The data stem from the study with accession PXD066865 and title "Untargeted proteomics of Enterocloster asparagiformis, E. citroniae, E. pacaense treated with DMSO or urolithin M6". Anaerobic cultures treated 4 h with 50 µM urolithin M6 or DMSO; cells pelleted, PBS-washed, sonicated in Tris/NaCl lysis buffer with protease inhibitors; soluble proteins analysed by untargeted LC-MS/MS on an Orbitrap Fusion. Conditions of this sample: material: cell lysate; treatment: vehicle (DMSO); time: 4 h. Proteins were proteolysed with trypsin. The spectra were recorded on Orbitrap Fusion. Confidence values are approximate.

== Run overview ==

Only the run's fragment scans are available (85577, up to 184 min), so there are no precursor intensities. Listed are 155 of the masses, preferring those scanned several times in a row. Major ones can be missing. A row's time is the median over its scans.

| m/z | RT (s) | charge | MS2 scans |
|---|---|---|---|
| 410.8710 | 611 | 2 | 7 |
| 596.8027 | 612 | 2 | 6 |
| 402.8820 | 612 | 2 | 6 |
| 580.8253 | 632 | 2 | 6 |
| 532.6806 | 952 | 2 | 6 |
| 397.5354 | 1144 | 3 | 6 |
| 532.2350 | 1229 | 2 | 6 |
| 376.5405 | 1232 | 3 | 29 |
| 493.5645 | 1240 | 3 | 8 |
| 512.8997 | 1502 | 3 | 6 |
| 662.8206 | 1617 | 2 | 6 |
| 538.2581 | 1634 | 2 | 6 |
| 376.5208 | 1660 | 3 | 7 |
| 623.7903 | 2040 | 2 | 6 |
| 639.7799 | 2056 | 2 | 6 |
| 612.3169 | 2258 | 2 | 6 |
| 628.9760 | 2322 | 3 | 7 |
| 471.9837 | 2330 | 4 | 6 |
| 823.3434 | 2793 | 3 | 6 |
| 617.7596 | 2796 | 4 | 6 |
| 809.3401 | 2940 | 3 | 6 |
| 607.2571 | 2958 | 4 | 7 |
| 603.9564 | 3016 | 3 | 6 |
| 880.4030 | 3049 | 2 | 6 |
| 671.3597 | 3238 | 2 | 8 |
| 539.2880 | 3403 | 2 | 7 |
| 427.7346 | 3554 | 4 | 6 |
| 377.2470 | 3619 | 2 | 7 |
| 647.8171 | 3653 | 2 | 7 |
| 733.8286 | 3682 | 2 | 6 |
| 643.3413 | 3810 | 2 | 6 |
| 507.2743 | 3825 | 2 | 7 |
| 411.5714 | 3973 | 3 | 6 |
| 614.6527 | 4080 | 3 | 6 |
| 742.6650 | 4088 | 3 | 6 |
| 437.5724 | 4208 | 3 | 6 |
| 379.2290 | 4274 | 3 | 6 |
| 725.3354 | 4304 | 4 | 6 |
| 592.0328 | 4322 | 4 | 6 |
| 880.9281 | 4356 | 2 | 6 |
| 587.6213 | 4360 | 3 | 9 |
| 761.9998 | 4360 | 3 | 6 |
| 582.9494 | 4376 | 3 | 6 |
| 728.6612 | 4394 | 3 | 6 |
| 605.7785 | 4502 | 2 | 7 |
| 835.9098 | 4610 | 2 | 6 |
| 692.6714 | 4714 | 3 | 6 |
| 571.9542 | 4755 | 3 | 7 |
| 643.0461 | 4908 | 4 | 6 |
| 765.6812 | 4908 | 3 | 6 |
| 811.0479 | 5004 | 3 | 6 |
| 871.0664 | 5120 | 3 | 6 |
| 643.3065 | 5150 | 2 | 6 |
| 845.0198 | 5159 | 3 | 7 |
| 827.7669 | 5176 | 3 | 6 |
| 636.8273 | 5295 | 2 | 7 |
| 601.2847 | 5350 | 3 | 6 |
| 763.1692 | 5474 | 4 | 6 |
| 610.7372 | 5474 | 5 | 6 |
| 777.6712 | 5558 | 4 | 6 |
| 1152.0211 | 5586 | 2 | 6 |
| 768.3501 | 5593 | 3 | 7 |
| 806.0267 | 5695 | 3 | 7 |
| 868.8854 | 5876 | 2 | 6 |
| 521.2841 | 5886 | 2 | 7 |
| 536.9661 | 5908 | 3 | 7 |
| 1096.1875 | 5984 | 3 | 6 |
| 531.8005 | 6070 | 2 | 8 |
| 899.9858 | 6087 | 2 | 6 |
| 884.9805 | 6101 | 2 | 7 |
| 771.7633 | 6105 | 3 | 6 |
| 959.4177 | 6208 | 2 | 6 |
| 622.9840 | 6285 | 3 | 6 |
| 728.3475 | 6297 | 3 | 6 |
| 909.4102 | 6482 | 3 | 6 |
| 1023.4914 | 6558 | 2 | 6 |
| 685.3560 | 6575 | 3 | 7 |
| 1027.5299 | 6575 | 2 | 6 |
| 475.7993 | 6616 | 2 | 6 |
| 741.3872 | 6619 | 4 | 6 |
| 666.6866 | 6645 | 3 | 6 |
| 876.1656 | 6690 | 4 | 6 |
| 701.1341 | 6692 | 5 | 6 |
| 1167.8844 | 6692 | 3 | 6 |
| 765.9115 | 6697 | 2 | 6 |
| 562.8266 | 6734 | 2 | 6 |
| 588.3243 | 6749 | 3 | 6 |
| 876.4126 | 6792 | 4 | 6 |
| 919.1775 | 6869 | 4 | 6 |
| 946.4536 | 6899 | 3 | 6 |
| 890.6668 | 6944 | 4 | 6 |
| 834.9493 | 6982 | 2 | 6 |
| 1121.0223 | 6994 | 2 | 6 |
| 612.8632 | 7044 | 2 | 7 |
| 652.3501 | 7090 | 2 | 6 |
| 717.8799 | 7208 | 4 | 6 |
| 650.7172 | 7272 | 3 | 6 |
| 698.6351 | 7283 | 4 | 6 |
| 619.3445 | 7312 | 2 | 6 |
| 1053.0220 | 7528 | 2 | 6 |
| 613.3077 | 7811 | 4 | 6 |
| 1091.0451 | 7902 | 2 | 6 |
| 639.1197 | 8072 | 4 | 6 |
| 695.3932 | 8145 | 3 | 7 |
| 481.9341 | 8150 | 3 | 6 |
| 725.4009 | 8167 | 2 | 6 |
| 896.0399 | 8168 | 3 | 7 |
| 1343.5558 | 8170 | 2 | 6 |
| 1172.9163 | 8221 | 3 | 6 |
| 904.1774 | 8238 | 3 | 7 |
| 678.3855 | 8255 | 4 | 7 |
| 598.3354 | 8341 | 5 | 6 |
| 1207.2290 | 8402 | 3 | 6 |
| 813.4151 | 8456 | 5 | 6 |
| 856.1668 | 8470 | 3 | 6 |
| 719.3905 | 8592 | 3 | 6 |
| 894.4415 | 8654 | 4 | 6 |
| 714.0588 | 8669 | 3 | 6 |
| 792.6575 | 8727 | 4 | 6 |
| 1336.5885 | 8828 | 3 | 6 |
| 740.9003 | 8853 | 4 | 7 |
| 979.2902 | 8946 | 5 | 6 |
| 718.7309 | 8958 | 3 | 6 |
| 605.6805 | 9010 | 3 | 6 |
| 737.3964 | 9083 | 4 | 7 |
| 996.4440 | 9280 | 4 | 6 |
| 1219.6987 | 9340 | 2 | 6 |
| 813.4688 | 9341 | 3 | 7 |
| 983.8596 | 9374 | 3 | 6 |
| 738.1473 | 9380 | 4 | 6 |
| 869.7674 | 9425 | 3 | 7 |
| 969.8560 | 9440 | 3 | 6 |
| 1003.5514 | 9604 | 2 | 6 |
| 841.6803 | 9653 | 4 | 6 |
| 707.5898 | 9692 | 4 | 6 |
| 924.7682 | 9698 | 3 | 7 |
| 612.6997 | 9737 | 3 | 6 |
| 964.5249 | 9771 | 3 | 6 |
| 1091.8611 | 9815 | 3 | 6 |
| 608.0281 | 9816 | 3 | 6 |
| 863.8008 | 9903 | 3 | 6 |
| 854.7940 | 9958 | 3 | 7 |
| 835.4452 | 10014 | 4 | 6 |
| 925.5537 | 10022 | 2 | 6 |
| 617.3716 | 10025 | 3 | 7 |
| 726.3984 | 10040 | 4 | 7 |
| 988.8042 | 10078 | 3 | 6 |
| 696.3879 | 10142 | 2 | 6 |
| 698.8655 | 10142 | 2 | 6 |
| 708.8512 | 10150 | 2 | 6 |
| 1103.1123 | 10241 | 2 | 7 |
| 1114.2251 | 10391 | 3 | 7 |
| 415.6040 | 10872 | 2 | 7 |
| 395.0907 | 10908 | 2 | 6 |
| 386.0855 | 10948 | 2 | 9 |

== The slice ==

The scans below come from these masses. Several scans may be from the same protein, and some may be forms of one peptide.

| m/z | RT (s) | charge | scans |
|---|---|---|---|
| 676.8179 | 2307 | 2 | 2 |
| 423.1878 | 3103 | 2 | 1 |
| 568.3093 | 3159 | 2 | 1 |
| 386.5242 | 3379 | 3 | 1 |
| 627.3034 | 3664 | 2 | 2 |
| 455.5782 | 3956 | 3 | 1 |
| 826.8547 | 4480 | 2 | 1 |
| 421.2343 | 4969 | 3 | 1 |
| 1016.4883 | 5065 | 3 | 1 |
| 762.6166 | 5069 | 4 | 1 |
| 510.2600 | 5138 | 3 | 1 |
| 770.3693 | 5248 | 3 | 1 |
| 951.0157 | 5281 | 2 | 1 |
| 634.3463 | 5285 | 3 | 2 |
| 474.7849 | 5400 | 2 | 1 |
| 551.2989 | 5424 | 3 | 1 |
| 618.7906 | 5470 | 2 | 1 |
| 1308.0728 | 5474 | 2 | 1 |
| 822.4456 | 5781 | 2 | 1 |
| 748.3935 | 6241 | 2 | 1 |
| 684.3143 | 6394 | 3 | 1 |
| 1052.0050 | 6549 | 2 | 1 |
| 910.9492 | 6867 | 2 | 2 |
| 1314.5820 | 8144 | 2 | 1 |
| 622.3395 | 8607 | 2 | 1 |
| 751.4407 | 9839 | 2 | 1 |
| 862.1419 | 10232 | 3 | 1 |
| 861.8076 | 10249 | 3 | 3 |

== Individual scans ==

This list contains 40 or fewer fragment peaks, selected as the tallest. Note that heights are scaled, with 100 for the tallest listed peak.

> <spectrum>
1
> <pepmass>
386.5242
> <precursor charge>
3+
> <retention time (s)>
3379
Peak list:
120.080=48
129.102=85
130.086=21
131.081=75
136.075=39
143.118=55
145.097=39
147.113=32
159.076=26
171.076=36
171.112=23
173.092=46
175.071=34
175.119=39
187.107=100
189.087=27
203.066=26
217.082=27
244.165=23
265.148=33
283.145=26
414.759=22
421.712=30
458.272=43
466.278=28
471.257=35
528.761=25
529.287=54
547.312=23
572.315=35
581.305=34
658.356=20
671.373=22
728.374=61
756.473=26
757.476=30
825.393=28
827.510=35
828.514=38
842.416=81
Best hit: TDVNFDRYK, secure
From: Uroporphyrinogen decarboxylase family protein (WMQ36_00065, A0ABV1CYX9, Enterocloster hominis)
Ions assigned: 129.10 [y1-H2O+] | 842.42 [y6+] | 728.37 [y5+] | 120.08 [immonium F] | 136.08 [immonium Y] | 581.31 [y4+] | 147.11 [y1+] | 421.71 [y6++] | 466.28 [y3+] | 825.39 [y6-NH3+] | 189.09 [a2+] | 217.08 [b2+] | 528.76 [y8++] | 130.09 [y1-NH3+]

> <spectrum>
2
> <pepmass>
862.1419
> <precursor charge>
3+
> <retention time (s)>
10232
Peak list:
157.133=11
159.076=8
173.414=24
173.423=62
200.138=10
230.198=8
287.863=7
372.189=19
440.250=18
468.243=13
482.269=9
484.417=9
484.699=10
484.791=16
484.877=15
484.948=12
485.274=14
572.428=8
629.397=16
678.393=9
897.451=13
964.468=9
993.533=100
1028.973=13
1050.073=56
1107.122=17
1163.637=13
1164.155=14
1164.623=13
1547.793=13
Best hit: TGVNILPQTIATLC[+58.0055]KEVDNIVGVK with an M+1 precursor, probable
From: 4-hydroxy-tetrahydrodipicolinate synthase (dapA, A0AA41FBZ5, Enterocloster citroniae)
Ions assigned: 993.53 [y18++] | 1050.07 [y19++] | 372.19 [b4+] | 440.25 [int(LPQT)] | 629.40 [y6+] | 485.27 [b5+] | 468.24 [b5-NH3+] | 1163.64 [y21++] | 159.08 [b2+]

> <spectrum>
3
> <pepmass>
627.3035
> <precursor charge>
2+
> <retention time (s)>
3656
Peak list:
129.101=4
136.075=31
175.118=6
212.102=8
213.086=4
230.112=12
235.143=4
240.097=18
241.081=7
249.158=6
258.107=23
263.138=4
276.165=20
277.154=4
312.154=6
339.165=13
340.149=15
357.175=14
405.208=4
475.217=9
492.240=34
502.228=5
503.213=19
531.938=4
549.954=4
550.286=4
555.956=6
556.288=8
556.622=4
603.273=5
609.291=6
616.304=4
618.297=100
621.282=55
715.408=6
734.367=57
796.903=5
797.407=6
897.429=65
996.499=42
Best hit: QEVYLESETR, secure
From: V-type ATP synthase subunit D (atpD, A0A3E2VD91, Enterocloster citroniae)
Ions assigned: 618.30 [precursor-H2O++] | 897.43 [y7+] | 734.37 [y6+] | 621.28 [y5+] | 996.50 [y8+] | 492.24 [y4+] | 136.08 [immonium Y] | 258.11 [b2+] | 276.17 [y2+] | 503.21 [b4-NH3+] | 240.10 [b2-H2O+] | 340.15 [b3-NH3+] | 357.18 [b3+] | 339.17 [b3-H2O+] | 230.11 [a2+] | 475.22 [y4-NH3+] | 241.08 [b2-NH3+] | 175.12 [y1+] | 249.16 [int(YL-CO)] | 502.23 [b4-H2O+] | 603.27 [y5-H2O+] | 235.14 [int(VY-CO)] | 263.14 [int(VY)] | 277.15 [int(YL)] | 405.21 [y3+]

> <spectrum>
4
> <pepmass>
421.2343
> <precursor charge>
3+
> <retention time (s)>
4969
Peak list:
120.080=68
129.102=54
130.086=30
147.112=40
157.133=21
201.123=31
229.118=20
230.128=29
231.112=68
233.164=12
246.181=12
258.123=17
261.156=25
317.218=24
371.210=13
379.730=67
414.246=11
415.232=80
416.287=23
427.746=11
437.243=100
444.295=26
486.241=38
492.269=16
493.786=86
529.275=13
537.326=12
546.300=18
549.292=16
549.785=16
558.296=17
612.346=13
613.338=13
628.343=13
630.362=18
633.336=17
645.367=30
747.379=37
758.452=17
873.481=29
Best hit: QFLDLVRENK, secure
From: V-type ATP synthase subunit D (atpD, A0A3E2VD91, Enterocloster citroniae)
Ions assigned: 437.24 [y7++] | 493.79 [y8++] | 415.23 [precursor-H2O+++] | 120.08 [immonium F] | 379.73 [y6++] | 129.10 [y1-H2O+] | 147.11 [y1+] | 201.12 [int(LD-CO)] | 130.09 [y1-NH3+] | 645.37 [y5+] | 873.48 [y7+] | 261.16 [y2+] | 229.12 [int(LD)] | 546.30 [y4+] | 258.12 [b2-H2O+] | 558.30 [b9++] | 758.45 [y6+] | 549.79 [b9-NH3++] | 492.27 [b8-H2O++] | 549.29 [b9-H2O++] | 628.34 [y5-NH3+] | 371.21 [b3-H2O+] | 529.28 [y4-NH3+] | 427.75 [b7-H2O++]

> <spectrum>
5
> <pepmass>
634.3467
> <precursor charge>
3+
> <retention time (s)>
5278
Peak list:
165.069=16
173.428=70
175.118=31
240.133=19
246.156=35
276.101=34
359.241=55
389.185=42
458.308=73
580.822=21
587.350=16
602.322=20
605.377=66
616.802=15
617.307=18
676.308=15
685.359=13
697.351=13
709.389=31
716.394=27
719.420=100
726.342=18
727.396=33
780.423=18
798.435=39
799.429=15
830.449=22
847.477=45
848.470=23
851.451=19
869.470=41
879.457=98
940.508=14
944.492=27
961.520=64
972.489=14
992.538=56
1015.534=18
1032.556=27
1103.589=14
Best hit: EKVEAGIAAANQNFVLAR, secure
From: V-type ATP synthase subunit D (atpD, A0A3E2VD91, Enterocloster citroniae)
Ions assigned: 719.42 [y6+] | 458.31 [y4+] | 605.38 [y5+] | 961.52 [y8+] | 359.24 [y3+] | 847.48 [y7+] | 869.47 [b9+] | 798.44 [b8+] | 246.16 [y2+] | 727.40 [b7+] | 175.12 [y1+] | 709.39 [b7-H2O+] | 1032.56 [y9+] | 944.49 [y8-NH3+] | 830.45 [y7-NH3+] | 240.13 [b2-H2O+] | 1015.53 [y9-NH3+] | 780.42 [b8-H2O+] | 1103.59 [y10+] | 940.51 [b10+]

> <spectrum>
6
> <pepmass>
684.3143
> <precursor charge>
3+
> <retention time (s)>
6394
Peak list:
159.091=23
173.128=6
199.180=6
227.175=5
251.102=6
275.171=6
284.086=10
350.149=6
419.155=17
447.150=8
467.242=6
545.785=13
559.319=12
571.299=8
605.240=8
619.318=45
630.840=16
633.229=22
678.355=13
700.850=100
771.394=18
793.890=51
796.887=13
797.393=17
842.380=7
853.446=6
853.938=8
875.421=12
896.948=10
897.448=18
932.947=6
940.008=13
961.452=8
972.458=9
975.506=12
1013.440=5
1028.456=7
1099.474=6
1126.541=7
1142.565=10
Best hit: EGDYWYFRYPDGNLQK, secure
From: Glucan-binding YG repeat protein (ABID13_002258, A0ABV2FX74, Enterocloster citroniae)
Ions assigned: 700.85 [y11++] | 793.89 [y12++] | 619.32 [y10++] | 159.09 [immonium W] | 633.23 [b5-H2O+] | 771.39 [y7+] | 545.79 [y9++] | 875.42 [y13++] | 559.32 [y5+] | 284.09 [b3-H2O+] | 961.45 [y15++] | 447.15 [b4-H2O+] | 350.15 [int(YW)] | 275.17 [y2+] | 467.24 [int(YFR)]

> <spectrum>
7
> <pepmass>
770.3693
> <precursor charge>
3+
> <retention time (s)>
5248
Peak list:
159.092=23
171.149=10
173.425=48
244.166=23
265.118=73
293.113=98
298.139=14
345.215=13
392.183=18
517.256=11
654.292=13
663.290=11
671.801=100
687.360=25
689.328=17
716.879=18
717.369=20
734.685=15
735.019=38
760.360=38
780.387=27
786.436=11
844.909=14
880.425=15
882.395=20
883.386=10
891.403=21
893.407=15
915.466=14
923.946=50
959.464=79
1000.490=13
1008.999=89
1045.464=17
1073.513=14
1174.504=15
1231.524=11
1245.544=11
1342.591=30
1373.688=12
Best hit: YEVASAEWTNDKEVGIGDTPK, secure
From: Glucan-binding YG repeat protein (ABID13_002258, A0ABV2FX74, Enterocloster citroniae)
Ions assigned: 293.11 [b2+] | 1009.00 [y19++] | 959.46 [y18++] | 265.12 [a2+] | 923.95 [y17++] | 780.39 [y14++] | 687.36 [y7+] | 244.17 [y2+] | 159.09 [immonium W] | 392.18 [b3+] | 880.43 [y16++] | 1073.51 [y20++] | 844.91 [y15++] | 915.47 [y9+] | 1000.49 [y19-NH3++] | 345.22 [y3+] | 1373.69 [y13+] | 786.44 [y8+] | 517.26 [y5+]

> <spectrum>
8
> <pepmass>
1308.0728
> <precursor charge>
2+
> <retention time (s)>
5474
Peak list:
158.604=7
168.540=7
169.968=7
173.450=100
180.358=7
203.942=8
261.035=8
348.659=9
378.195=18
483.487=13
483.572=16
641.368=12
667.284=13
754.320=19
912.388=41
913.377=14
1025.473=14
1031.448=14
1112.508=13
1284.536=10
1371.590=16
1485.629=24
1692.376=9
Best hit: VSIDLDSGDEVNSGDSLGTSSSDSGSK, probable
From: Glucan-binding YG repeat protein (ABID13_002258, A0ABV2FX74, Enterocloster citroniae)
Ions assigned: 912.39 [y10+] | 1485.63 [y16+] | 754.32 [y8+] | 378.20 [y4+] | 1371.59 [y15+] | 1031.45 [b10+] | 1025.47 [y11+] | 1112.51 [y12+] | 667.28 [y7+] | 1284.54 [y14+]

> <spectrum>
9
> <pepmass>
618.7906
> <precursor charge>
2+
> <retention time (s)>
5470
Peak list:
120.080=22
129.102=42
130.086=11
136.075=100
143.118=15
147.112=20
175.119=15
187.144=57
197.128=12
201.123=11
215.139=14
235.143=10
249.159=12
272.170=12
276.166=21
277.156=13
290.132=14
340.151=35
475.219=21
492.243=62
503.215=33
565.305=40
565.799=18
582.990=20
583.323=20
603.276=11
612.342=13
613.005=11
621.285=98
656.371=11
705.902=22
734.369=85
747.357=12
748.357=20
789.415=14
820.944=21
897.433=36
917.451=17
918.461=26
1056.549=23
Against scan 3, the neutral mass is about 17.03 Da lighter. The peaks in common include scan 3's y1+, y2+, y4+, y5+, y6+ and y7+. Moved by the same mass: scan 3's b3+ to 340.15.
Best hit: [-17.0265]-QEVYLESETR, secure
From: V-type ATP synthase subunit D (atpD, A0A3E2VD91, Enterocloster citroniae)
Ions assigned: 136.08 [immonium Y] | 621.29 [y5+] | 734.37 [y6+] | 492.24 [y4+] | 897.43 [y7+] | 340.15 [b3+] | 503.22 [b4+] | 276.17 [y2+] | 475.22 [y4-NH3+] | 175.12 [y1+] | 277.16 [int(YL)] | 249.16 [int(YL-CO)] | 603.28 [y5-H2O+]

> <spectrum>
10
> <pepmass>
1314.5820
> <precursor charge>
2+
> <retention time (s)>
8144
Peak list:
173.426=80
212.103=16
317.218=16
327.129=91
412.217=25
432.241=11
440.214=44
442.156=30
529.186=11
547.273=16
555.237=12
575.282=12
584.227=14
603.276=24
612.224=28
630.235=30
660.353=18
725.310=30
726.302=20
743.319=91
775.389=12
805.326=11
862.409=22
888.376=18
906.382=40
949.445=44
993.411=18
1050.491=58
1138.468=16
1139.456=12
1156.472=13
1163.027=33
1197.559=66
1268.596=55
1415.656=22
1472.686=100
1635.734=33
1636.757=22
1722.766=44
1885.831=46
Best hit: TSDPNDIYSYGFAFTSSDLDDAVK, secure
From: V-type ATP synthase subunit D (atpD, A0A3E2VD91, Enterocloster citroniae)
Ions assigned: 1472.69 [y14+] | 743.32 [b7+] | 327.13 [int(DPN)] | 1197.56 [y11+] | 1050.49 [y10+] | 1268.60 [y12+] | 1885.83 [y17+] | 1722.77 [y16+] | 949.45 [y9+] | 440.21 [int(PNDI)] | 906.38 [b8+] | 1163.03 [y21++] | 1635.73 [y15+] | 630.24 [b6+] | 442.16 [int(DPND)] | 725.31 [b7-H2O+] | 612.22 [b6-H2O+] | 603.28 [int(PNDIY)] | 862.41 [y8+] | 1415.66 [y13+] | 660.35 [y6+] | 993.41 [b9+] | 888.38 [b8-H2O+] | 547.27 [y5+] | 1138.47 [b10-H2O+] | 317.22 [y3+] | 212.10 [int(PN)] | 1156.47 [b10+] | 775.39 [y7+] | 1139.46 [b10-NH3+] | 432.24 [y4+]

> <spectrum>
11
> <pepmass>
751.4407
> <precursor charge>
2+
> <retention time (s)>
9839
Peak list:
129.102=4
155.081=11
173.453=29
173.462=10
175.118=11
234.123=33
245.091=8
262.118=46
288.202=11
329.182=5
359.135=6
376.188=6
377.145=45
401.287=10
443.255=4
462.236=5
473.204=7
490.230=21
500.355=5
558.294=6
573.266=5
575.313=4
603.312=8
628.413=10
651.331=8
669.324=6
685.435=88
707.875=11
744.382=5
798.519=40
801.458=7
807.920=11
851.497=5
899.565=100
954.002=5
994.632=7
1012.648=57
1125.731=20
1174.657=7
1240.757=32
Best hit: NFDLLTLGQVLLR, secure
From: Kinase, PfkB family (CLOSTASPAR_05640, C0D8P1, [Clostridium] asparagiforme)
Ions assigned: 899.57 [y8+] | 685.44 [y6+] | 1012.65 [y9+] | 262.12 [b2+] | 377.15 [b3+] | 798.52 [y7+] | 234.12 [a2+] | 1240.76 [y11+] | 490.23 [b4+] | 1125.73 [y10+] | 288.20 [y2+] | 175.12 [y1+] | 401.29 [y3+] | 628.41 [y5+] | 603.31 [b5+] | 245.09 [b2-NH3+] | 994.63 [y9-H2O+] | 473.20 [b4-NH3+] | 359.14 [b3-H2O+] | 376.19 [int(FDL)] | 500.36 [y4+] | 462.24 [a4+]

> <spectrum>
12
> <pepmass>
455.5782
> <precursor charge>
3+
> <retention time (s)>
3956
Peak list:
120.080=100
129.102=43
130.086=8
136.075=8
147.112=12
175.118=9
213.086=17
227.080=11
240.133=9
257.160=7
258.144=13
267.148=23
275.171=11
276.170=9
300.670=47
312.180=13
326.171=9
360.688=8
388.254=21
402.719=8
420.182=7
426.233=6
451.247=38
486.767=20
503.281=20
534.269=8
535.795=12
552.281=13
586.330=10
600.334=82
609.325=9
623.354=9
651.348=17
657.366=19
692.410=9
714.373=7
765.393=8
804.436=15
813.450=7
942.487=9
Best hit: FFKEVNPDIQK, secure
From: Uroporphyrinogen decarboxylase family protein (WMQ36_00065, A0ABV1CYX9, Enterocloster hominis)
Ions assigned: 120.08 [immonium F] | 600.33 [y5+] | 300.67 [y5++] | 129.10 [y1-H2O+] | 267.15 [a2+] | 388.25 [y3+] | 503.28 [y4+] | 213.09 [int(PD)] | 651.35 [b5+] | 552.28 [b4+] | 258.14 [y2-NH3+] | 147.11 [y1+] | 535.80 [y9++] | 275.17 [y2+] | 609.33 [y10++] | 942.49 [y8+] | 623.35 [a5+] | 276.17 [int(FK)] | 326.17 [int(PDI)] | 765.39 [b6+] | 534.27 [b4-H2O+] | 130.09 [y1-NH3+] | 257.16 [y2-H2O+] | 714.37 [y6+] | 813.45 [y7+]

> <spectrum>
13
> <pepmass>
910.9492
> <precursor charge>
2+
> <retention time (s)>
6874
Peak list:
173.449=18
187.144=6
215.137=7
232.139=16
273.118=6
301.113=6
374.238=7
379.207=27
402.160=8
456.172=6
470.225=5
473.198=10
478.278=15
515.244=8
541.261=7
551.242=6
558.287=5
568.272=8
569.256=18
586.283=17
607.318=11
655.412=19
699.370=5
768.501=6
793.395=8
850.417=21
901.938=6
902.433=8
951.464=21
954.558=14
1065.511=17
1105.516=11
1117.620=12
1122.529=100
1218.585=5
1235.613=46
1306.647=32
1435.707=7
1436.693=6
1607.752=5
Best hit: ITGNEALGNTGWEVFGR, secure
From: ABC transporter permease (WMQ36_02020, A0ABV1D025, Enterocloster hominis)
Ions assigned: 1122.53 [y10+] | 1235.61 [y11+] | 1306.65 [y12+] | 379.21 [y3+] | 850.42 [y7+] | 951.46 [y8+] | 569.26 [b6-NH3+] | 1065.51 [y9+] | 586.28 [b6+] | 232.14 [y2+] | 478.28 [y4+] | 607.32 [y5+] | 515.24 [b5+] | 902.43 [precursor-NH3++] | 793.40 [y6+] | 568.27 [b6-H2O+] | 402.16 [int(TGNE)] | 1435.71 [y13+] | 215.14 [b2+] | 901.94 [precursor-H2O++] | 301.11 [int(GNE)] | 273.12 [int(TGN)] | 187.14 [a2+] | 699.37 [b7+] | 558.29 [a6+] | 1218.59 [y11-NH3+]

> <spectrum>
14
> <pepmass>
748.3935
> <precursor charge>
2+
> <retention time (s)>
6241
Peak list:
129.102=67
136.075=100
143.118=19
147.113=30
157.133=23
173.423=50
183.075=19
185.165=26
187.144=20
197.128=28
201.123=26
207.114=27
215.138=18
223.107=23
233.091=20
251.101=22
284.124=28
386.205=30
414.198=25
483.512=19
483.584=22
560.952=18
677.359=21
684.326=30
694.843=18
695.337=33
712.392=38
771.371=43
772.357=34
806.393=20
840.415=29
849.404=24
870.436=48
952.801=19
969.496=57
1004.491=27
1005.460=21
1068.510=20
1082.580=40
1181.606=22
Best hit: GADGLLVVSPYYNK, probable
From: 4-hydroxy-tetrahydrodipicolinate synthase (dapA, A0AA41FBZ5, Enterocloster citroniae)
Ions assigned: 136.08 [immonium Y] | 129.10 [y1-H2O+] | 969.50 [y8+] | 870.44 [y7+] | 771.37 [y6+] | 1082.58 [y9+] | 684.33 [y5+] | 147.11 [y1+] | 386.21 [a5+] | 414.20 [b5+]

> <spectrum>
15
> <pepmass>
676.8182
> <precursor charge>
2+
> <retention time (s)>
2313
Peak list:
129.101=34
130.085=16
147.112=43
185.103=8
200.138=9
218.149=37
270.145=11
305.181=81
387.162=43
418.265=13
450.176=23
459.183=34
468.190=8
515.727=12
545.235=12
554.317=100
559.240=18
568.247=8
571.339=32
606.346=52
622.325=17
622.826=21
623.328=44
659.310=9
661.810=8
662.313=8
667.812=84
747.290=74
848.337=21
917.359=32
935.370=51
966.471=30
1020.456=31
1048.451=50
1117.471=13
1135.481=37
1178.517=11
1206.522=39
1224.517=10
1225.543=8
Best hit: no reliable match

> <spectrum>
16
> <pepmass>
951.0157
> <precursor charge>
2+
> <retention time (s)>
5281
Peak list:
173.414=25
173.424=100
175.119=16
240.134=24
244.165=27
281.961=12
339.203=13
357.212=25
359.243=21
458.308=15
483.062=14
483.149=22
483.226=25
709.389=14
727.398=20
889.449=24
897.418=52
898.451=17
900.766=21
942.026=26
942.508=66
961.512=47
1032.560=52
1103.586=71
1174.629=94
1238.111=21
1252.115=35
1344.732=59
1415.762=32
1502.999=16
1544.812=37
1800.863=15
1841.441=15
Same neutral mass as scan 5, in a different charge state and at about the same time. The peaks in common include scan 5's b7+, y1+, y3+, y4+, y8+, y9+ and y10+.
Best hit: EKVEAGIAAANQNFVLAR, secure
From: V-type ATP synthase subunit D (atpD, A0A3E2VD91, Enterocloster citroniae)
Ions assigned: 1174.63 [y11+] | 1103.59 [y10+] | 942.51 [precursor-NH3++] | 1344.73 [y13+] | 1032.56 [y9+] | 961.51 [y8+] | 1544.81 [y15+] | 1415.76 [y14+] | 357.21 [b3+] | 240.13 [b2-H2O+] | 359.24 [y3+] | 727.40 [b7+] | 175.12 [y1+] | 458.31 [y4+] | 709.39 [b7-H2O+] | 339.20 [b3-H2O+]

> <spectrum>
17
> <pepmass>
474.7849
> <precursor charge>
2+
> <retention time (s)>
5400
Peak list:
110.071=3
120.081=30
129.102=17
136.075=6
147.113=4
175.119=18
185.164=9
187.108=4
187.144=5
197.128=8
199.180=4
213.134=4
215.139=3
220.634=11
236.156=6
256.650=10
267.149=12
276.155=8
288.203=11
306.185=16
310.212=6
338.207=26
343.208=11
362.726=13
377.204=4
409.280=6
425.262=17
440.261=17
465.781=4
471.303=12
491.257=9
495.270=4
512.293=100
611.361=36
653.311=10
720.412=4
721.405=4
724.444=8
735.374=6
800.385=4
Best hit: [-17.0265]-QLLVSHLR, secure
From: Uroporphyrinogen decarboxylase family protein (WMQ36_00065, A0ABV1CYX9, Enterocloster hominis)
Ions assigned: 512.29 [y4+] | 611.36 [y5+] | 338.21 [b3+] | 175.12 [y1+] | 425.26 [y3+] | 306.19 [y5++] | 362.73 [y6++] | 288.20 [y2+] | 256.65 [y4++] | 724.44 [y6+] | 197.13 [a2+] | 310.21 [a3+] | 187.11 [int(VS)] | 465.78 [precursor-H2O++] | 495.27 [y4-NH3+] | 110.07 [immonium H]

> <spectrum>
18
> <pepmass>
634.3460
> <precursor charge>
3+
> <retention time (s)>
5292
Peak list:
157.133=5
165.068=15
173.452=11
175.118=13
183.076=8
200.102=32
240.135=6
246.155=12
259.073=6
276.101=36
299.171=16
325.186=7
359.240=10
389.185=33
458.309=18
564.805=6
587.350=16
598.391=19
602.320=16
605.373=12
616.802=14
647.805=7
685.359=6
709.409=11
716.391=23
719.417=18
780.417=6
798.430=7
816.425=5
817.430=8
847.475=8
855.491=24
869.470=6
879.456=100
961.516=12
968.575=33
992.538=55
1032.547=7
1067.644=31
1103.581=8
The same neutral mass as scan 16, in a different charge state and at about the same time. The peaks in common include scan 16's y1+, y3+, y4+, y8+, y9+ and y10+.
Best hit: EKVEAGIAAANQNFVLAR, secure
From: V-type ATP synthase subunit D (atpD, A0A3E2VD91, Enterocloster citroniae)
Ions assigned: 719.42 [y6+] | 458.31 [y4+] | 175.12 [y1+] | 605.37 [y5+] | 961.52 [y8+] | 246.16 [y2+] | 359.24 [y3+] | 1103.58 [y10+] | 847.48 [y7+] | 1032.55 [y9+] | 798.43 [b8+] | 869.47 [b9+] | 240.14 [b2-H2O+] | 780.42 [b8-H2O+]

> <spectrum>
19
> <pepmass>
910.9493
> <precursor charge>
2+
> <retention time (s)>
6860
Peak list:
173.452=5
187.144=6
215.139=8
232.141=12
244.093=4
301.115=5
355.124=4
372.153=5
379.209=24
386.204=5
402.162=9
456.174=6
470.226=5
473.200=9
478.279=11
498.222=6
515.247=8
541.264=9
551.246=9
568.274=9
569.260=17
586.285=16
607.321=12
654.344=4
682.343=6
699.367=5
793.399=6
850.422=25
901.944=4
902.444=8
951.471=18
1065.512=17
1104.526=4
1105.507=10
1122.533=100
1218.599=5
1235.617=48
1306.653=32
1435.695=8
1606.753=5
Same precursor as scan 13 and at about the same time. The peaks in common include that scan's y6+, y7+, y8+, y9+, y10+, y11+, y12+ and y13+.
Best hit: ITGNEALGNTGWEVFGR, secure
From: ABC transporter permease (WMQ36_02020, A0ABV1D025, Enterocloster hominis)
Ions assigned: 1122.53 [y10+] | 1235.62 [y11+] | 1306.65 [y12+] | 850.42 [y7+] | 379.21 [y3+] | 951.47 [y8+] | 1065.51 [y9+] | 569.26 [b6-NH3+] | 586.29 [b6+] | 232.14 [y2+] | 607.32 [y5+] | 478.28 [y4+] | 1105.51 [y10-NH3+] | 568.27 [b6-H2O+] | 402.16 [int(TGNE)] | 902.44 [precursor-NH3++] | 515.25 [b5+] | 1435.70 [y13+] | 215.14 [b2+] | 793.40 [y6+] | 682.34 [b7-NH3+] | 498.22 [b5-NH3+] | 187.14 [a2+] | 699.37 [b7+] | 1606.75 [y15+] | 1218.60 [y11-NH3+] | 301.12 [int(GNE)] | 372.15 [int(GNEA)] | 386.20 [b4+] | 901.94 [precursor-H2O++] | 1104.53 [y10-H2O+] | 244.09 [int(NE)]

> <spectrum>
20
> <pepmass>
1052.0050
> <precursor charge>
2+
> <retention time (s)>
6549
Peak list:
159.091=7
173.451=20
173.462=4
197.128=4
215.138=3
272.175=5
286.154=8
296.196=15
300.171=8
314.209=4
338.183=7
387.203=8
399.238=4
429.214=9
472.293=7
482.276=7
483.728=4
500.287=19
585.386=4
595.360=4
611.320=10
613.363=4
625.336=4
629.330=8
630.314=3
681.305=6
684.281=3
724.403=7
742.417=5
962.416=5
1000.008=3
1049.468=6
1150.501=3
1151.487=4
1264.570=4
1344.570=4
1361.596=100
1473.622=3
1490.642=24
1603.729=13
Best hit: ITVWLEPNTSSSSAYEYR, secure
From: Glucan-binding YG repeat protein (ABID13_002258, A0ABV2FX74, Enterocloster citroniae)
Ions assigned: 1361.60 [y12+] | 1490.64 [y13+] | 500.29 [b4+] | 296.20 [b3-H2O+] | 1603.73 [y14+] | 429.21 [int(WLE)] | 286.15 [int(VW)] | 300.17 [int(WL)] | 387.20 [int(TVW)] | 159.09 [immonium W] | 338.18 [y2+] | 482.28 [b4-H2O+] | 724.40 [b6-H2O+] | 472.29 [a4+] | 681.31 [y12++] | 1049.47 [y9+] | 272.18 [int(WL-CO)] | 962.42 [y8+] | 742.42 [b6+] | 399.24 [int(VWL)] | 595.36 [b5-H2O+] | 1344.57 [y12-NH3+] | 197.13 [b2-H2O+] | 613.36 [b5+] | 314.21 [b3+] | 215.14 [b2+] | 1473.62 [y13-NH3+] | 1150.50 [y10+]

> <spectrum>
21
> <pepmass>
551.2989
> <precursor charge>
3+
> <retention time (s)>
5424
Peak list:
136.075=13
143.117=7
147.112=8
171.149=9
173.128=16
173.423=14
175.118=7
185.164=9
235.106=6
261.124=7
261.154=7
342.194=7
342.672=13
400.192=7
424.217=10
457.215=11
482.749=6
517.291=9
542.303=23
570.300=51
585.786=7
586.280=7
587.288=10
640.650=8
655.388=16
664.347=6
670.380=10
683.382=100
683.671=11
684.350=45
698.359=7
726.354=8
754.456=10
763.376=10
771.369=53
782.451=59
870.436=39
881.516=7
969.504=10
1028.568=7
Against scan 14, the neutral mass is about 156.10 Da heavier. Recurring here: that scan's y1+, y6+, y7+ and y8+. Moved by the same mass: that scan's b5+ to 570.30 (b6+ here).
Best hit: RGADGLLVVSPYYNK, secure
From: 4-hydroxy-tetrahydrodipicolinate synthase (dapA, A0AA41FBZ5, Enterocloster citroniae)
Ions assigned: 683.38 [b7+] | 782.45 [b8+] | 771.37 [y6+] | 570.30 [b6+] | 684.35 [y12++] | 870.44 [y7+] | 542.30 [a6+] | 655.39 [a7+] | 342.67 [y5++] | 136.08 [immonium Y] | 457.22 [b5+] | 969.50 [y8+] | 754.46 [a8+] | 424.22 [y3+] | 587.29 [y4+] | 147.11 [y1+] | 400.19 [b4+] | 881.52 [b9+] | 261.15 [y2+] | 261.12 [int(PY)] | 342.19 [b7++]

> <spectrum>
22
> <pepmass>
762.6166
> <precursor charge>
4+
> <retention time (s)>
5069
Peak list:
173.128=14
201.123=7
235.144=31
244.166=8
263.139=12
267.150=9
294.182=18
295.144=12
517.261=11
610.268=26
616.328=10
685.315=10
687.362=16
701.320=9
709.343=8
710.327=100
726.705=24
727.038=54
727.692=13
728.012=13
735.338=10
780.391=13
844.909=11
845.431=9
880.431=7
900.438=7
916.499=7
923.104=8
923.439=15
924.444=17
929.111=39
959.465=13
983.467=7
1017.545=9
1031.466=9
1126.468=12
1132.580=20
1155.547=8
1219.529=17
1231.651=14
Compared with scan 7, the neutral mass is about 738.35 Da heavier. Recurring here: scan 7's y2+, y5+, y7+, y14++, y15++, y16++ and y18++. Shifted by that mass: that scan's b2+ to 1031.47 (b9+ here).
Best hit: VYSSSSKYEVASAEWTNDKEVGIGDTPK, probable
From: Glucan-binding YG repeat protein (ABID13_002258, A0ABV2FX74, Enterocloster citroniae)
Ions assigned: 929.11 [y26+++] | 235.14 [a2+] | 687.36 [y7+] | 959.47 [y18++] | 780.39 [y14++] | 263.14 [b2+] | 844.91 [y15++] | 517.26 [y5+] | 1031.47 [b9+] | 244.17 [y2+] | 983.47 [y27+++] | 880.43 [y16++]

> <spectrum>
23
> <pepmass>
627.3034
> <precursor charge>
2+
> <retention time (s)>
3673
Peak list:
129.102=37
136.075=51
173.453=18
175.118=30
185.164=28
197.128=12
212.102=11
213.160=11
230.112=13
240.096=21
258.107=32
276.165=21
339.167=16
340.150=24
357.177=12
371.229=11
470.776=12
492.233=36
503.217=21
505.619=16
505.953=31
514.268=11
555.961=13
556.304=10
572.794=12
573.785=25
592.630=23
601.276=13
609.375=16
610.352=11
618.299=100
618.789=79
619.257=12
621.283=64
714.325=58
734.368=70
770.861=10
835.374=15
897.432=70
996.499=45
Same precursor as scan 3 and at about the same time. The peaks in common include scan 3's b3+, y1+, y2+, y4+, y5+, y6+, y7+ and y8+.
Best hit: QEVYLESETR, secure
From: V-type ATP synthase subunit D (atpD, A0A3E2VD91, Enterocloster citroniae)
Ions assigned: 618.30 [precursor-H2O++] | 618.79 [precursor-NH3++] | 897.43 [y7+] | 734.37 [y6+] | 621.28 [y5+] | 136.08 [immonium Y] | 996.50 [y8+] | 492.23 [y4+] | 258.11 [b2+] | 175.12 [y1+] | 340.15 [b3-NH3+] | 240.10 [b2-H2O+] | 276.17 [y2+] | 503.22 [b4-NH3+] | 339.17 [b3-H2O+] | 230.11 [a2+] | 357.18 [b3+]

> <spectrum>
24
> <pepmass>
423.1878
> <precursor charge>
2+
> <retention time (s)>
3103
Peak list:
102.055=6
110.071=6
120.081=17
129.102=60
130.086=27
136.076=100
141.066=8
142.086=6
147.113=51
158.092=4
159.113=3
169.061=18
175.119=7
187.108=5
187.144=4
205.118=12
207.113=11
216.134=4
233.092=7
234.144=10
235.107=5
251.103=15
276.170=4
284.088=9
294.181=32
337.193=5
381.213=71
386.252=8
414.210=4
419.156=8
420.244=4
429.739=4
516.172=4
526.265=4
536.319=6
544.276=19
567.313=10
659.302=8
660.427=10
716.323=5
Best hit: EGDYSFK, secure
From: Glucan-binding YG repeat protein (ABID13_002258, A0ABV2FX74, Enterocloster citroniae)
Ions assigned: 136.08 [immonium Y] | 381.21 [y3+] | 129.10 [y1-H2O+] | 147.11 [y1+] | 294.18 [y2+] | 130.09 [y1-NH3+] | 544.28 [y4+] | 169.06 [b2-H2O+] | 120.08 [immonium F] | 251.10 [int(YS)] | 207.11 [int(SF-CO)] | 284.09 [b3-H2O+] | 659.30 [y5+] | 233.09 [int(YS-H2O)] | 102.06 [a1+] | 716.32 [y6+] | 235.11 [int(SF)] | 276.17 [y2-H2O+] | 526.27 [y4-H2O+]

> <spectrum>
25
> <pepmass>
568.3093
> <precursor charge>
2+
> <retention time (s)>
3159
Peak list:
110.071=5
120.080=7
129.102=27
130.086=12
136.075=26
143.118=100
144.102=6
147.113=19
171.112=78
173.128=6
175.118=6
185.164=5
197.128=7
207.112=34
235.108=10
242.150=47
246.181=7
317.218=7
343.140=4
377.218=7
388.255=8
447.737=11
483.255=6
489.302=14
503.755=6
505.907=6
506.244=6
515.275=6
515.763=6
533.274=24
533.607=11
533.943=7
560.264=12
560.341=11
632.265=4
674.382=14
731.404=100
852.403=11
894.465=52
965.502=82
Best hit: AVAYGNATAAVK, secure
From: Kinase, PfkB family (CLOSTASPAR_05640, C0D8P1, [Clostridium] asparagiforme)
Ions assigned: 143.12 [a2+] | 731.40 [y8+] | 965.50 [y10+] | 171.11 [b2+] | 894.47 [y9+] | 242.15 [b3+] | 207.11 [int(AY-CO)] | 129.10 [y1-H2O+] | 136.08 [immonium Y] | 147.11 [y1+] | 489.30 [y5+] | 674.38 [y7+] | 130.09 [y1-NH3+] | 447.74 [y9++] | 560.34 [y6+] | 235.11 [int(AY)] | 388.26 [y4+] | 317.22 [y3+] | 246.18 [y2+] | 483.26 [y10++]

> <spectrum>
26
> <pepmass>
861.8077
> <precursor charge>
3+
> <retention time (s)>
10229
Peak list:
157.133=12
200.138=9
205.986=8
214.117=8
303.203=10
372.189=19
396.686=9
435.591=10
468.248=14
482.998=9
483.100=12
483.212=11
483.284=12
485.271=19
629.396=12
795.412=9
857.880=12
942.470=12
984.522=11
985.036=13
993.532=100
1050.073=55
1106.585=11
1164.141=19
Best hit: TGVNILPQTIATLC[+58.0055]KEVDNIVGVK, uncertain
From: 4-hydroxy-tetrahydrodipicolinate synthase (dapA, A0AA41FBZ5, Enterocloster citroniae), if the peptide is right
Ions assigned: 993.53 [y18++] | 1050.07 [y19++] | 485.27 [b5+] | 372.19 [b4+] | 468.25 [b5-NH3+] | 629.40 [y6+] | 984.52 [y18-H2O++] | 303.20 [y3+] | 214.12 [int(VN)]

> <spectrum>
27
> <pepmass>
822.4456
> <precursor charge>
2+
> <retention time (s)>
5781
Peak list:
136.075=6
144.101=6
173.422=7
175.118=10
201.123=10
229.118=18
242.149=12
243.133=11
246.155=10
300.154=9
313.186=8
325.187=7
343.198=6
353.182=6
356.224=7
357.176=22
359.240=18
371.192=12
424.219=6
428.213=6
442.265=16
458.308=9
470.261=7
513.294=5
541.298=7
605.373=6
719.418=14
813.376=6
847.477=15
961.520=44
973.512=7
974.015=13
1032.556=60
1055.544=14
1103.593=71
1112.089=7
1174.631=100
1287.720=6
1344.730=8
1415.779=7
Relative to scan 18, this peptide measures about 257.14 Da lighter. The peaks in common include scan 18's y3+, y4+, y5+, y6+, y7+, y8+, y9+ and y10+. Shifted by that mass: scan 18's b8+ to 541.30 (b6+ here).
Best hit: VEAGIAAANQNFVLAR, secure
From: V-type ATP synthase subunit D (atpD, A0A3E2VD91, Enterocloster citroniae)
Ions assigned: 1174.63 [y11+] | 1103.59 [y10+] | 1032.56 [y9+] | 961.52 [y8+] | 357.18 [b4+] | 359.24 [y3+] | 229.12 [b2+] | 442.27 [a5+] | 847.48 [y7+] | 719.42 [y6+] | 371.19 [int(EAGI)] | 242.15 [int(AGI)] | 201.12 [a2+] | 246.16 [y2+] | 175.12 [y1+] | 300.15 [b3+] | 458.31 [y4+] | 1344.73 [y13+] | 313.19 [int(AGIA)] | 470.26 [b5+] | 541.30 [b6+] | 1415.78 [y14+] | 1287.72 [y12+] | 605.37 [y5+]

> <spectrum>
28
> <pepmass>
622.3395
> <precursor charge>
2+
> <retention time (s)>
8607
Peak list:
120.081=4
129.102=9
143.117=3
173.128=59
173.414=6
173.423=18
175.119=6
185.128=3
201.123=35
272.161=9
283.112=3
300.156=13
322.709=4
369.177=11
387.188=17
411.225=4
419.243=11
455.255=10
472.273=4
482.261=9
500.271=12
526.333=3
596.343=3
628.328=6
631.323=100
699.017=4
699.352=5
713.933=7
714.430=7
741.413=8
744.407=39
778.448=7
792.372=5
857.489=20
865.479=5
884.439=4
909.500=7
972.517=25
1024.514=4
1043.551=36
Best hit: SLADLLPDMLR, secure
From: V-type ATP synthase subunit D (atpD, A0A3E2VD91, Enterocloster citroniae)
Ions assigned: 631.32 [y5+] | 173.13 [a2+] | 744.41 [y6+] | 1043.55 [y9+] | 201.12 [b2+] | 972.52 [y8+] | 857.49 [y7+] | 387.19 [b4+] | 300.16 [int(LAD)] | 500.27 [b5+] | 369.18 [b4-H2O+] | 419.24 [y3+] | 482.26 [b5-H2O+] | 272.16 [b3+] | 175.12 [y1+] | 472.27 [a5+] | 185.13 [int(LA)]

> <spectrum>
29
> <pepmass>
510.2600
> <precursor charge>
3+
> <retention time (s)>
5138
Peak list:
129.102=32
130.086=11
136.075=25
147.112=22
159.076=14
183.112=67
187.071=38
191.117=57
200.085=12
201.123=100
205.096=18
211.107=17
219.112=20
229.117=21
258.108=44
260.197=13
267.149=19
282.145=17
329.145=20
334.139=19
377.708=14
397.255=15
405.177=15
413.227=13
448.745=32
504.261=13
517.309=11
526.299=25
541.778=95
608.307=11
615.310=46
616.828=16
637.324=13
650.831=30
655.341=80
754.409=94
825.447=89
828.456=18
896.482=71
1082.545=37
Best hit: EVAFGEAAVEEHLK, secure
From: Uroporphyrinogen decarboxylase family protein (WMQ36_00065, A0ABV1CYX9, Enterocloster hominis)
Ions assigned: 201.12 [a2+] | 541.78 [y10++] | 754.41 [y6+] | 825.45 [y7+] | 655.34 [y5+] | 896.48 [y8+] | 191.12 [int(AF-CO)] | 615.31 [y11++] | 258.11 [int(GEA)] | 187.07 [int(GE)] | 1082.55 [y10+] | 129.10 [y1-H2O+] | 448.75 [y8++] | 650.83 [y12++] | 526.30 [y4+] | 147.11 [y1+] | 229.12 [b2+] | 219.11 [int(AF)] | 329.15 [int(GEAA)] | 334.14 [int(FGE)] | 205.10 [int(FG)] | 282.15 [b3-H2O+] | 211.11 [b2-H2O+] | 405.18 [int(AFGE)] | 397.26 [y3+] | 159.08 [int(GE-CO)] | 377.71 [y6++] | 260.20 [y2+] | 504.26 [precursor-H2O+++] | 637.32 [y5-H2O+] | 413.23 [y7++] | 130.09 [y1-NH3+]

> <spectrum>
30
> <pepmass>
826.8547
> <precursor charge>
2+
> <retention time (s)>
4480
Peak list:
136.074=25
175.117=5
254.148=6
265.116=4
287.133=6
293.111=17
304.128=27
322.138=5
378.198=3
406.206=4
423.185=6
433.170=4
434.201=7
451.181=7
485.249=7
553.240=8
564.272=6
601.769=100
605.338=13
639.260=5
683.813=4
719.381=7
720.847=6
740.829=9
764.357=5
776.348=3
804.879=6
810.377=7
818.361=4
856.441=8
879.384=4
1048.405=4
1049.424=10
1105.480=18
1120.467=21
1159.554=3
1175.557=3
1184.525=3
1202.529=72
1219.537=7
Best hit: GTYEPPEDAEWGSSK, secure
From: Glucan-binding YG repeat protein (ABID13_002258, A0ABV2FX74, Enterocloster citroniae)
Ions assigned: 601.77 [y11++] | 1202.53 [y11+] | 304.13 [b3-H2O+] | 136.07 [immonium Y] | 1105.48 [y10+] | 293.11 [int(YE)] | 553.24 [y10++] | 451.18 [b4+] | 423.19 [a4+] | 564.27 [y5+] | 322.14 [b3+] | 764.36 [y7+] | 639.26 [int(PPEDAE)] | 265.12 [int(TY)] | 433.17 [b4-H2O+] | 879.38 [y8+] | 1184.53 [y11-H2O+] | 378.20 [y4+]

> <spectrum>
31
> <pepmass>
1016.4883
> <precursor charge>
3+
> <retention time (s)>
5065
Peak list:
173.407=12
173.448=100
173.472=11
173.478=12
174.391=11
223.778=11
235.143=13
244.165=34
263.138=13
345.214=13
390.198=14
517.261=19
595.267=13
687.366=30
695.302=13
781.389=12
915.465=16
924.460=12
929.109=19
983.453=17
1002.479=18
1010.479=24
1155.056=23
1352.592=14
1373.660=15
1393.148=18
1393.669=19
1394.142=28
The same neutral mass as scan 22, in a different charge state and at about the same time. Shared peaks include scan 22's b2+, y2+, y5+, y7+ and y26+++.
Best hit: VYSSSSKYEVASAEWTNDKEVGIGDTPK, probable
From: Glucan-binding YG repeat protein (ABID13_002258, A0ABV2FX74, Enterocloster citroniae)
Ions assigned: 244.17 [y2+] | 687.37 [y7+] | 1394.14 [b26-NH3++] | 1010.48 [precursor-H2O+++] | 1155.06 [y21++] | 929.11 [y26+++] | 517.26 [y5+] | 1393.15 [y26++] | 915.47 [y9+] | 390.20 [int(SSSK)] | 263.14 [b2+] | 235.14 [a2+] | 345.21 [y3+]

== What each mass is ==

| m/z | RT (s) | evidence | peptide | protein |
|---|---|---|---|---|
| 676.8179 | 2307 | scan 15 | unassigned | - |
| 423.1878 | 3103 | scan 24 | EGDYSFK | Glucan-binding YG repeat protein (A0ABV2FX74) |
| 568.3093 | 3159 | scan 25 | AVAYGNATAAVK | Kinase, PfkB family (C0D8P1) |
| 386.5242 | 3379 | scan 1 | TDVNFDRYK | Uroporphyrinogen decarboxylase family protein (A0ABV1CYX9) |
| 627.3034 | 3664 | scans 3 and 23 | QEVYLESETR | atpD |
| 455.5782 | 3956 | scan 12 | FFKEVNPDIQK | Uroporphyrinogen decarboxylase family protein (A0ABV1CYX9) |
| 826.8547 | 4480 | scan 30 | GTYEPPEDAEWGSSK | Glucan-binding YG repeat protein (A0ABV2FX74) |
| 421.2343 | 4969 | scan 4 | QFLDLVRENK | atpD |
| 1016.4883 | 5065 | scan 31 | VYSSSSKYEVASAEWTNDKEVGIGDTPK | Glucan-binding YG repeat protein (A0ABV2FX74) |
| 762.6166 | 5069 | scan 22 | VYSSSSKYEVASAEWTNDKEVGIGDTPK | Glucan-binding YG repeat protein (A0ABV2FX74) |
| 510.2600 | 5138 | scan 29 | EVAFGEAAVEEHLK | Uroporphyrinogen decarboxylase family protein (A0ABV1CYX9) |
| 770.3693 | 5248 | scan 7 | YEVASAEWTNDKEVGIGDTPK | Glucan-binding YG repeat protein (A0ABV2FX74) |
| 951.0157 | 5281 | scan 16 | EKVEAGIAAANQNFVLAR | atpD |
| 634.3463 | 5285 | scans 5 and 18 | EKVEAGIAAANQNFVLAR | atpD |
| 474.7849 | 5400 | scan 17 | [-17.0265]-QLLVSHLR | Uroporphyrinogen decarboxylase family protein (A0ABV1CYX9) |
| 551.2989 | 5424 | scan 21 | RGADGLLVVSPYYNK | dapA |
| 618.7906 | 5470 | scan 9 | [-17.0265]-QEVYLESETR | atpD |
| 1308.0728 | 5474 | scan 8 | VSIDLDSGDEVNSGDSLGTSSSDSGSK | Glucan-binding YG repeat protein (A0ABV2FX74) |
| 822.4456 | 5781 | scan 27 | VEAGIAAANQNFVLAR | atpD |
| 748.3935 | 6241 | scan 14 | GADGLLVVSPYYNK | dapA |
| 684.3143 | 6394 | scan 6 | EGDYWYFRYPDGNLQK | Glucan-binding YG repeat protein (A0ABV2FX74) |
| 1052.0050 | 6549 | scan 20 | ITVWLEPNTSSSSAYEYR | Glucan-binding YG repeat protein (A0ABV2FX74) |
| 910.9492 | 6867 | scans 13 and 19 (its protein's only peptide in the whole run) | ITGNEALGNTGWEVFGR | ABC transporter permease (A0ABV1D025) (rests on one peptide) |
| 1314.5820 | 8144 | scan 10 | TSDPNDIYSYGFAFTSSDLDDAVK | atpD |
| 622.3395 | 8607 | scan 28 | SLADLLPDMLR | atpD |
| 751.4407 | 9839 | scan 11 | NFDLLTLGQVLLR | Kinase, PfkB family (C0D8P1) |
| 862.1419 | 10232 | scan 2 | TGVNILPQTIATLC[+58.0055]KEVDNIVGVK with an M+1 precursor | dapA |
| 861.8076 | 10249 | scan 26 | TGVNILPQTIATLC[+58.0055]KEVDNIVGVK (uncertain) | dapA, if the peptide is right |

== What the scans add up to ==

- Scans 1, 12, 17 and 29: 4 peptides of Uroporphyrinogen decarboxylase family protein (WMQ36_00065, A0ABV1CYX9, Enterocloster hominis). These scans cover residues 30-54, 132-139 and 217-225 of its 319 residues.
- Scans 2, 14 and 21: 3 peptides of 4-hydroxy-tetrahydrodipicolinate synthase (dapA, A0AA41FBZ5, Enterocloster citroniae). These scans cover residues 97-111 and 141-164 of its 294 residues. Scan 26 may belong here too.
- Scans 3, 4, 5, 9, 10, 16, 18, 23, 27 and 28: 6 peptides of V-type ATP synthase subunit D (atpD, A0A3E2VD91, Enterocloster citroniae). These scans cover residues 40-49, 53-70, 87-96 and 112-146 of its 227 residues.
- Scans 6, 7, 8, 20, 22, 24, 30 and 31: 7 peptides of Glucan-binding YG repeat protein (ABID13_002258, A0ABV2FX74, Enterocloster citroniae). These scans cover residues 41-113, 151-165, 211-217 and 274-289 of its 414 residues.
- Scans 11 and 25: 2 peptides of Kinase, PfkB family (CLOSTASPAR_05640, C0D8P1, [Clostridium] asparagiforme). These scans cover residues 8-20 and 300-311 of its 344 residues.